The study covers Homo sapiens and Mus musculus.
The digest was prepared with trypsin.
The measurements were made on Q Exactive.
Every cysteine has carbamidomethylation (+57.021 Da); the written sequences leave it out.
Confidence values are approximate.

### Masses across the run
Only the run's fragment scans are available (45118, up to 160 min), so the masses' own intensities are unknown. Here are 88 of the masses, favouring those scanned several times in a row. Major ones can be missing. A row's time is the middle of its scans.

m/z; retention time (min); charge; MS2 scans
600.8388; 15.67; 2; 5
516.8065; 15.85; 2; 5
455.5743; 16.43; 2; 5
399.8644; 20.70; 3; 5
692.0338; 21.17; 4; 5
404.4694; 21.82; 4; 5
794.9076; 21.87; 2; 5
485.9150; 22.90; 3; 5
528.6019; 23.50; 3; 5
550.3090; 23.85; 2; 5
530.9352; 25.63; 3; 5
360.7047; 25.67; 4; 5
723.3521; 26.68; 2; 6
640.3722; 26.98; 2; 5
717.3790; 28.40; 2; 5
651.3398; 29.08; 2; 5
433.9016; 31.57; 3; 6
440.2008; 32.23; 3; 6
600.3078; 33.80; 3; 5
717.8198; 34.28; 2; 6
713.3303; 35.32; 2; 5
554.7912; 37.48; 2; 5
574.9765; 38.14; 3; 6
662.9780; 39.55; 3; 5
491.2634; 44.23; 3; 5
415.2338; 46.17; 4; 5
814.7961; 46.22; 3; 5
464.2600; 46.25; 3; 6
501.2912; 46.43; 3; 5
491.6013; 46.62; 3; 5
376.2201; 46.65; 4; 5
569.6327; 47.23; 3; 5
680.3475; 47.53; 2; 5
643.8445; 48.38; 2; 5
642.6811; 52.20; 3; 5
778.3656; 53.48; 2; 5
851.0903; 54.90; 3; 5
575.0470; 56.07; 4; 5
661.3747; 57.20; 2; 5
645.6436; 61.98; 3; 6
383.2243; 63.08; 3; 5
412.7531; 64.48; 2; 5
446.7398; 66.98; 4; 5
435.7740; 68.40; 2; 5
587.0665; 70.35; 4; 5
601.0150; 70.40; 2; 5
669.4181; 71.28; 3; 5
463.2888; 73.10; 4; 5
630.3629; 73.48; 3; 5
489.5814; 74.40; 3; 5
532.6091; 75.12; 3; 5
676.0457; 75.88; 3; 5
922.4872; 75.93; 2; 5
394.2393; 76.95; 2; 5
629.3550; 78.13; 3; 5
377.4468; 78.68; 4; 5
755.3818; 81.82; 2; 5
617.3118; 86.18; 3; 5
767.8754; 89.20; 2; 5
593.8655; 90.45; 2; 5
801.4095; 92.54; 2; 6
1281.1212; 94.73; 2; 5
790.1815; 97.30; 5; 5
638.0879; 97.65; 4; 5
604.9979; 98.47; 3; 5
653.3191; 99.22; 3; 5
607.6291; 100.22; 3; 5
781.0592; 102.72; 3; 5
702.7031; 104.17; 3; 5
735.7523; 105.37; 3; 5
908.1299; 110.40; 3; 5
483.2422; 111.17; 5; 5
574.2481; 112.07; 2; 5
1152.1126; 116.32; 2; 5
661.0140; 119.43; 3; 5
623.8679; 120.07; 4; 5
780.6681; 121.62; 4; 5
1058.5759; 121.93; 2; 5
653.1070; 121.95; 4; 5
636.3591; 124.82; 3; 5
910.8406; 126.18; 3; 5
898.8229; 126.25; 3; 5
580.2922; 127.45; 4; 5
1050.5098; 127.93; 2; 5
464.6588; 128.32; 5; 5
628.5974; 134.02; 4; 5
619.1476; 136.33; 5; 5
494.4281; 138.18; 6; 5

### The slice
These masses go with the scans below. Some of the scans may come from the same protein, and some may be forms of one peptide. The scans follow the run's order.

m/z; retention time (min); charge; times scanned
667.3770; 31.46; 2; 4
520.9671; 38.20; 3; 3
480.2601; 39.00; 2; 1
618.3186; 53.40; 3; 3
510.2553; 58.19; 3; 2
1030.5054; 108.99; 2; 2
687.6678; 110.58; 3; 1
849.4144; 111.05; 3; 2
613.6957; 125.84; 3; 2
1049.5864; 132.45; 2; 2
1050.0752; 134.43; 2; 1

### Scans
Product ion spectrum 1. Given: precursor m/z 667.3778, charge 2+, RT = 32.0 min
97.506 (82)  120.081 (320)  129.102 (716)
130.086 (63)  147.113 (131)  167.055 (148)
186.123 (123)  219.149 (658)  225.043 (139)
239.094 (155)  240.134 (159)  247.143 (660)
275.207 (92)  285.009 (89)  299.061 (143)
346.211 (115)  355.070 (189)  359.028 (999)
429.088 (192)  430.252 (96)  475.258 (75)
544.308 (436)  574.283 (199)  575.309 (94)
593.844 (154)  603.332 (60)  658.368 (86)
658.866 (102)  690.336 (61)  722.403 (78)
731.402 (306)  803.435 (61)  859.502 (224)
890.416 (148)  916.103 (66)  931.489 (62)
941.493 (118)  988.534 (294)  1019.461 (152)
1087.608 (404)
Peak labels:
mz,ion
147.113,y1 +K
275.207,y2 +K
731.402,y6
859.502,y7 +K
430.252,y7^2
988.534,y8 +E
1087.608,y9 +V
544.308,y9^2
593.844,y10^2 +V
247.143,b2 +FV
346.211,b3 +V
475.258,b4 +E
803.435,b7 +KAE
931.489,b8 +Q
129.102,y1-H2O
130.086,y1-NH3
219.149,a2
658.368,prec-H2O^2
658.866,prec-NH3^2
120.081,immonium F
What it could be:
1. FVVEKAEQQKK [0.99]
From: Prohibitin 1 (PHB1, P35232)

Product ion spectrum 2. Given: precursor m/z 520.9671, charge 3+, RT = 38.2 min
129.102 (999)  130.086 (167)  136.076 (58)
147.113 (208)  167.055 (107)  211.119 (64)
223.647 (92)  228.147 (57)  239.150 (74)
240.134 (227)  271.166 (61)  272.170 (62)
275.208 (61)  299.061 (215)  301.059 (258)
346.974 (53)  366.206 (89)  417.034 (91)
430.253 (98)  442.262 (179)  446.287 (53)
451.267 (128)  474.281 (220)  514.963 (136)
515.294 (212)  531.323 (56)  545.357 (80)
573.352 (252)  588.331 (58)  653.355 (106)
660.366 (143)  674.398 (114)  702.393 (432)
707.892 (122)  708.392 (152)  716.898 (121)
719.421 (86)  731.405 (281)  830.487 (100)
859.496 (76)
Relative to scan 1, the neutral mass is about 227.14 Da heavier. Shared peaks include that scan's y1, y2, y6, y7 and y7^2. Moved by the same mass: scan 1's b2 to 474.281 (b4 here), b3 to 573.352 (b5 here), b4 to 702.393 (b6 here).
Peak labels:
mz,ion
147.113,y1 +K
275.208,y2 +K
531.323,y4 +QQ
660.366,y5 +E
731.405,y6 +A
366.206,y6^2
859.496,y7 +K
430.253,y7^2
228.147,b2 +AR
474.281,b4 +FV
573.352,b5 +V
702.393,b6 +E
830.487,b7 +K
451.267,b8^2 +A
707.892,b12^2
129.102,y1-H2O
130.086,y1-NH3
211.119,b2-NH3
442.262,b8-H2O^2
446.287,a4
545.357,a5
674.398,a6
514.963,prec-H2O^3
515.294,prec-NH3^3
708.392,b12^2+i
What it could be:
1. ARFVVEKAEQQKK [0.99]
From: Prohibitin 1 (PHB1, P35232)

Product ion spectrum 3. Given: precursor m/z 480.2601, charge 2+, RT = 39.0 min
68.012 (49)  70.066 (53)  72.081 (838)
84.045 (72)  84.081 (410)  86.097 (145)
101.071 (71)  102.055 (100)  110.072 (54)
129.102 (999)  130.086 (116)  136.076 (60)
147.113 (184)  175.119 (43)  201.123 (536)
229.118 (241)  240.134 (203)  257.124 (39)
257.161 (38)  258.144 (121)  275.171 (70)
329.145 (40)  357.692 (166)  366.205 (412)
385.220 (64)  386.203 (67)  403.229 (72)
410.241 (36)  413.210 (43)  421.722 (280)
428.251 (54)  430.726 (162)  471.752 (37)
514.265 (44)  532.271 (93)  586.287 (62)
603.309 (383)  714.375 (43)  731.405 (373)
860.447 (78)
Peak labels:
mz,ion
147.113,y1 +K
275.171,y2 +Q
403.229,y3 +Q
532.271,y4 +E
603.309,y5 +A
731.405,y6 +K
366.205,y6^2
860.447,y7 +E
430.726,y7^2
229.118,b2 +VE
428.251,b4 +KA
129.102,y1-H2O
130.086,y1-NH3
257.161,y2-H2O
258.144,y2-NH3
385.220,y3-H2O
386.203,y3-NH3
514.265,y4-H2O
586.287,y5-NH3
714.375,y6-NH3
357.692,y6-NH3^2
421.722,y7-H2O^2
410.241,b4-H2O
201.123,a2
471.752,prec-NH3^2
257.124,internal-QQ
329.145,internal-AEQ
72.081,immonium V
84.045,immonium E-H2O
84.081,immonium K-NH3
101.071,immonium Q
102.055,immonium E
What it could be:
1. VEKAEQQK [0.99]
From: Prohibitin 1 (PHB1, P35232)

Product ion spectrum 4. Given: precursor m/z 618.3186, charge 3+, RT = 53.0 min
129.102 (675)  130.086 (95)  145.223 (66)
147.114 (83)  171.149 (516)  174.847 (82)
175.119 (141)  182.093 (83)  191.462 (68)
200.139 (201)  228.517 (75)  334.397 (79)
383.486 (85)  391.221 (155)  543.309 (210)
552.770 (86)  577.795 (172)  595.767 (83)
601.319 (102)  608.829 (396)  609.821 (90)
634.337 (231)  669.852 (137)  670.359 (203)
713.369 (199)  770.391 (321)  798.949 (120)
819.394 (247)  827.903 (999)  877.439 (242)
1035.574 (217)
Peak labels:
mz,ion
175.119,y1 +R
577.795,y10^2
634.337,y11^2 +L
669.852,y12^2 +A
713.369,y13^2 +S
770.391,y14^2 +N
827.903,y15^2 +D
877.439,y16^2 +V
819.394,y15-NH3^2
171.149,a2
670.359,y12^2+i
What it could be:
1. VVDNSALGNSPYHRAPR [0.99]
From: Large ribosomal subunit protein uL14m (MRPL14, Q6P1L8)

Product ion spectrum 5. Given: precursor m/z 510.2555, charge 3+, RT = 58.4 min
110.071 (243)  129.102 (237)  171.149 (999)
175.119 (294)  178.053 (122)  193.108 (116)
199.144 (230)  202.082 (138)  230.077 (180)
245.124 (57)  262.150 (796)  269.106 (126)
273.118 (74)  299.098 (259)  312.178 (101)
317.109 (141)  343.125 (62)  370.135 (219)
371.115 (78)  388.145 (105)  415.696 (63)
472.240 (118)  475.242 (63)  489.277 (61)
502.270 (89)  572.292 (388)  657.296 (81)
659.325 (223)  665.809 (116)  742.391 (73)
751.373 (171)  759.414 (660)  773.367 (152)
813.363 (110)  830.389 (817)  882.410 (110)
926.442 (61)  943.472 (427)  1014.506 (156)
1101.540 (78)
Relative to scan 4, this peptide measures about 324.19 Da lighter. The peaks in common include scan 4's y1. Shifted by that mass, divided by the ion's charge: that scan's y10^2 to 415.696 (y7^2 here), y11^2 to 472.240 (y8^2 here), y15^2 to 665.809 (y12^2 here).
Peak labels:
mz,ion
175.119,y1 +R
312.178,y2 +H
475.242,y3 +Y
572.292,y4 +P
659.325,y5 +S
773.367,y6 +N
830.389,y7 +G
415.696,y7^2
943.472,y8 +L
472.240,y8^2
1014.506,y9 +A
1101.540,y10 +S
665.809,y12^2 +DN
199.144,b2 +VV
813.363,y7-NH3
926.442,y8-NH3
657.296,y12-NH3^2
171.149,a2
202.082,internal-NS
230.077,internal-DN
273.118,internal-NSA
299.098,internal-DNS-H2O
317.109,internal-DNS
388.145,internal-DNSA
110.071,immonium H
What it could be:
1. VVDNSALGNSPYHR [0.99]
From: Large ribosomal subunit protein uL14m (MRPL14, Q6P1L8)

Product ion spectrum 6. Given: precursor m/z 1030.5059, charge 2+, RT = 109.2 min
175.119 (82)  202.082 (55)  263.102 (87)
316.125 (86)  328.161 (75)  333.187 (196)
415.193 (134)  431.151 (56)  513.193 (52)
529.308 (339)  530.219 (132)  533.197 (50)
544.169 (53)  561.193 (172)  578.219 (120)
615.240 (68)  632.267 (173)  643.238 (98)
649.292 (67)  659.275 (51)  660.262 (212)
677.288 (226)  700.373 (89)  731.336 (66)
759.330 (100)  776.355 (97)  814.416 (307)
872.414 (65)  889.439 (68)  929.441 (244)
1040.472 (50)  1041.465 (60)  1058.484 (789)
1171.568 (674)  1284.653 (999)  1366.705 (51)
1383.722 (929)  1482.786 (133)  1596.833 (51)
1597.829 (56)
Peak labels:
mz,ion
175.119,y1 +R
333.187,y3 +GT
529.308,y5 +PV
700.373,y7 +GN
814.416,y8 +N
929.441,y9 +D
1058.484,y10 +E
1171.568,y11 +I
1284.653,y12 +L
1383.722,y13 +V
1482.786,y14 +V
1596.833,y15 +N
263.102,b2 +FD
578.219,b5 +SNN
677.288,b6 +V
776.355,b7 +V
889.439,b8 +L
1040.472,y10-H2O
1041.465,y10-NH3
1366.705,y13-NH3
561.193,b5-NH3
659.275,b6-H2O
660.262,b6-NH3
759.330,b7-NH3
872.414,b8-NH3
649.292,a6
202.082,internal-SN
316.125,internal-SNN
328.161,internal-NNV
415.193,internal-SNNV
431.151,internal-DSNN
1597.829,y15+i
What it could be:
1. FDSNNVVLIEDNGNPVGTR [0.99]
From: Large ribosomal subunit protein uL14m (MRPL14, Q6P1L8)

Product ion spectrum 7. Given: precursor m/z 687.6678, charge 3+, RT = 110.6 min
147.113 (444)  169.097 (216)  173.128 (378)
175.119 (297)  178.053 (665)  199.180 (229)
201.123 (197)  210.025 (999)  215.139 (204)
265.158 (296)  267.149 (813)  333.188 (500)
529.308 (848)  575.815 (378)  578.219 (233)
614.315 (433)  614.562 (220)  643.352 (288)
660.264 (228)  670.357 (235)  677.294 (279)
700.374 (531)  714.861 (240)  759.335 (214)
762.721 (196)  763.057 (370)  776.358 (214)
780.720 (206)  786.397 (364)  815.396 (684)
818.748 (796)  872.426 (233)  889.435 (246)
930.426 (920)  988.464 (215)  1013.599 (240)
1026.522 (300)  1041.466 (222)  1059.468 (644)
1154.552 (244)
Compared with scan 6, this peptide measures about 0.98 Da heavier. Recurring here: scan 6's b5, b6, b7, b8, y1, y3, y5 and y7. Shifted by that mass: scan 6's y8 to 815.396, y9 to 930.426, y10 to 1059.468.
Peak labels:
mz,ion
175.119,y1 +R
333.188,y3 +GT
529.308,y5 +PV
265.158,y5^2
643.352,y6 +N
700.374,y7 +G
815.396,y8 +N[Deamidated]
930.426,y9 +D
1059.468,y10 +E
578.219,b5
677.294,b6 +V
776.358,b7 +V
889.435,b8 +L
1041.466,y10-H2O
1154.552,y11-H2O
660.264,b6-NH3
759.335,b7-NH3
What it could be:
1. FDSNNVVLIEDN[Deamidated]GNPVGTR [0.99]
From: Large ribosomal subunit protein uL14m (MRPL14, Q6P1L8)

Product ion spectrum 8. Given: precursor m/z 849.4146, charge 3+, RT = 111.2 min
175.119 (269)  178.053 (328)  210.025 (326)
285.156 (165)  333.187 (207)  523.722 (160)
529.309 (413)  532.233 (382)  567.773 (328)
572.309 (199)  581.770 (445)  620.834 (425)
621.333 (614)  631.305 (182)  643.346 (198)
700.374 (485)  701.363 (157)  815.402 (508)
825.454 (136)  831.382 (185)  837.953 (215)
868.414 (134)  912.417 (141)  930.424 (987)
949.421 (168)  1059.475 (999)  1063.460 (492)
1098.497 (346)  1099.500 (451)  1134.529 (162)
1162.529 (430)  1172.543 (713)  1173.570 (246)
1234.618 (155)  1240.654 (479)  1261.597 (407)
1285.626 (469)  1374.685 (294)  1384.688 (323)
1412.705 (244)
Relative to scan 7, this peptide measures about 485.24 Da heavier. Recurring here: that scan's y1, y3, y5, y6, y7, y8, y9 and y10. Shifted by that mass: scan 7's b5 to 1063.460 (b9 here), b6 to 1162.529 (b10 here), b7 to 1261.597 (b11 here), b8 to 1374.685 (b12 here).
Peak labels:
mz,ion
175.119,y1 +R
333.187,y3 +GT
529.309,y5 +PV
643.346,y6 +N
700.374,y7 +G
815.402,y8 +N[Deamidated]
930.424,y9 +D
1059.475,y10 +E
1172.543,y11 +I
1285.626,y12 +L
1384.688,y13 +V
949.421,b8
1063.460,b9 +N
532.233,b9^2
1162.529,b10 +V
581.770,b10^2
1261.597,b11 +V
631.305,b11^2
1374.685,b12 +L
912.417,y9-H2O
523.722,b9-NH3^2
1134.529,a10
What it could be:
1. MTPRFDSNNVVLIEDN[Deamidated]GNPVGTR [0.98]
From: Large ribosomal subunit protein uL14m (MRPL14, Q6P1L8)

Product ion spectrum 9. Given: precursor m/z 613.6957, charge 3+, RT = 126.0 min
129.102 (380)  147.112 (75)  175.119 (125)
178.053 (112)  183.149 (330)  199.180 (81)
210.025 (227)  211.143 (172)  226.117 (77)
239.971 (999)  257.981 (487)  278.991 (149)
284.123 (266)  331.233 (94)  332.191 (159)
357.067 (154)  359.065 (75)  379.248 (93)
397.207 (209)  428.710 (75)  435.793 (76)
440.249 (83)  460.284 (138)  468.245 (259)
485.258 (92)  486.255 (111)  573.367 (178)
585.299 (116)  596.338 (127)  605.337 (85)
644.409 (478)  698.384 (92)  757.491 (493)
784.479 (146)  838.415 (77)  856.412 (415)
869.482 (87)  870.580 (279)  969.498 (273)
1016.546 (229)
Peak labels:
mz,ion
147.112,y1 +K
332.191,y3 +GQ
460.284,y4 +K
573.367,y5 +I
644.409,y6 +A
757.491,y7 +L
379.248,y7^2
870.580,y8 +L
435.793,y8^2
784.479,y15^2
856.412,b9
428.710,b9^2
969.498,b10 +I
485.258,b10^2
129.102,y1-H2O
838.415,b9-H2O
What it could be:
1. N[Deamidated]GVGKVGDQILLAIKGQK [0.98]
From: Large ribosomal subunit protein uL14m (MRPL14, Q6P1L8)

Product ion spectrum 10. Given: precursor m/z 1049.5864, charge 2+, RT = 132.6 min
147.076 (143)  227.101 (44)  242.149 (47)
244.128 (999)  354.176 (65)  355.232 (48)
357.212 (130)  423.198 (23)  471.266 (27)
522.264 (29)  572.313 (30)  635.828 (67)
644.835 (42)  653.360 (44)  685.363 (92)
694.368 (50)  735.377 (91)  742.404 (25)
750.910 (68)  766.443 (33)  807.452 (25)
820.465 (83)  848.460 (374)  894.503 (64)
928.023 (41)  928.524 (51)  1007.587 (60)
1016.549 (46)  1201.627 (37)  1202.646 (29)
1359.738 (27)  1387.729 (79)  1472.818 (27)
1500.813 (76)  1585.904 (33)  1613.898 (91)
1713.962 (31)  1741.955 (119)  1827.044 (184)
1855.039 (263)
Peak labels:
mz,ion
147.076,y1 +Q
244.128,y2 +P
357.212,y3 +L
471.266,b4
572.313,b5 +T
735.377,b6 +Y
848.460,b7 +L
1016.549,b9 +PA
1201.627,b11 +GQ
644.835,b12^2 +S
1387.729,b13 +V
694.368,b13^2
1500.813,b14 +L
750.910,b14^2
1613.898,b15 +L
807.452,b15^2
1741.955,b16 +Q
1855.039,b17 +L
928.023,b17^2
227.101,y2-NH3
1007.587,y9-H2O
635.828,b12-H2O^2
685.363,b13-H2O^2
742.404,b14-NH3^2
820.465,a7
1359.738,a13
1472.818,a14
1585.904,a15
1713.962,a16
1827.044,a17
242.149,internal-LQ
354.176,internal-PAGQ
355.232,internal-LLQ
928.524,b17^2+i
What it could be:
1. SRNITYLPAGQSVLLQLPQ [0.75]
2. SNRITYLPAGQSVLLQLPQ [0.25]
From: Prohibitin 1 (PHB1, P35232), if the peptide is right

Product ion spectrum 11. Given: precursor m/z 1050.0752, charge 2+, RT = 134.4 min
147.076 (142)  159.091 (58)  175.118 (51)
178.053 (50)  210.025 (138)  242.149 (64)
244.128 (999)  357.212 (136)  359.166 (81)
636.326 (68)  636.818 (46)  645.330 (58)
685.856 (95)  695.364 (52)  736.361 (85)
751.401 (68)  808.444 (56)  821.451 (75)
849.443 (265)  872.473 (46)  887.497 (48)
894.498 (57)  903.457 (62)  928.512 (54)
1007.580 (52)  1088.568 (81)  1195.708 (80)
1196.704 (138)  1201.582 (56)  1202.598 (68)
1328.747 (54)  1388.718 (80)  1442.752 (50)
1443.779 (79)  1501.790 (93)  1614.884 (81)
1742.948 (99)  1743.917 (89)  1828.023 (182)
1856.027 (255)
Peak labels: none
What it could be: no reliable match

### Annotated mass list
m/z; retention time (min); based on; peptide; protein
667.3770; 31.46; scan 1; FVVEKAEQQKK; PHB1
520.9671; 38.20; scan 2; ARFVVEKAEQQKK; PHB1
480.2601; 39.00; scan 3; VEKAEQQK; PHB1
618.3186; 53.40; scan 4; VVDNSALGNSPYHRAPR; MRPL14
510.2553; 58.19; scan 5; VVDNSALGNSPYHR; MRPL14
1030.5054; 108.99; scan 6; FDSNNVVLIEDNGNPVGTR; MRPL14
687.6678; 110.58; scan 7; FDSNNVVLIEDN[Deamidated]GNPVGTR; MRPL14
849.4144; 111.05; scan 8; MTPRFDSNNVVLIEDN[Deamidated]GNPVGTR; MRPL14
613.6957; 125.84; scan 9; N[Deamidated]GVGKVGDQILLAIKGQK; MRPL14
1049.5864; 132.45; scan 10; SRNITYLPAGQSVLLQLPQ (uncertain); PHB1, if the peptide is right
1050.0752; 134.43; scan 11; unassigned; -

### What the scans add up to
- Scans 1, 2 and 3: 3 peptides of Prohibitin 1 (PHB1, P35232). These scans cover residues 196-208 of its 272 residues. Scan 10 may belong here too.
- Scans 4, 5, 6, 7, 8 and 9: 5 peptides of Large ribosomal subunit protein uL14m (MRPL14, Q6P1L8). These scans cover residues 40-56, 64-81 and 96-118 of its 145 residues.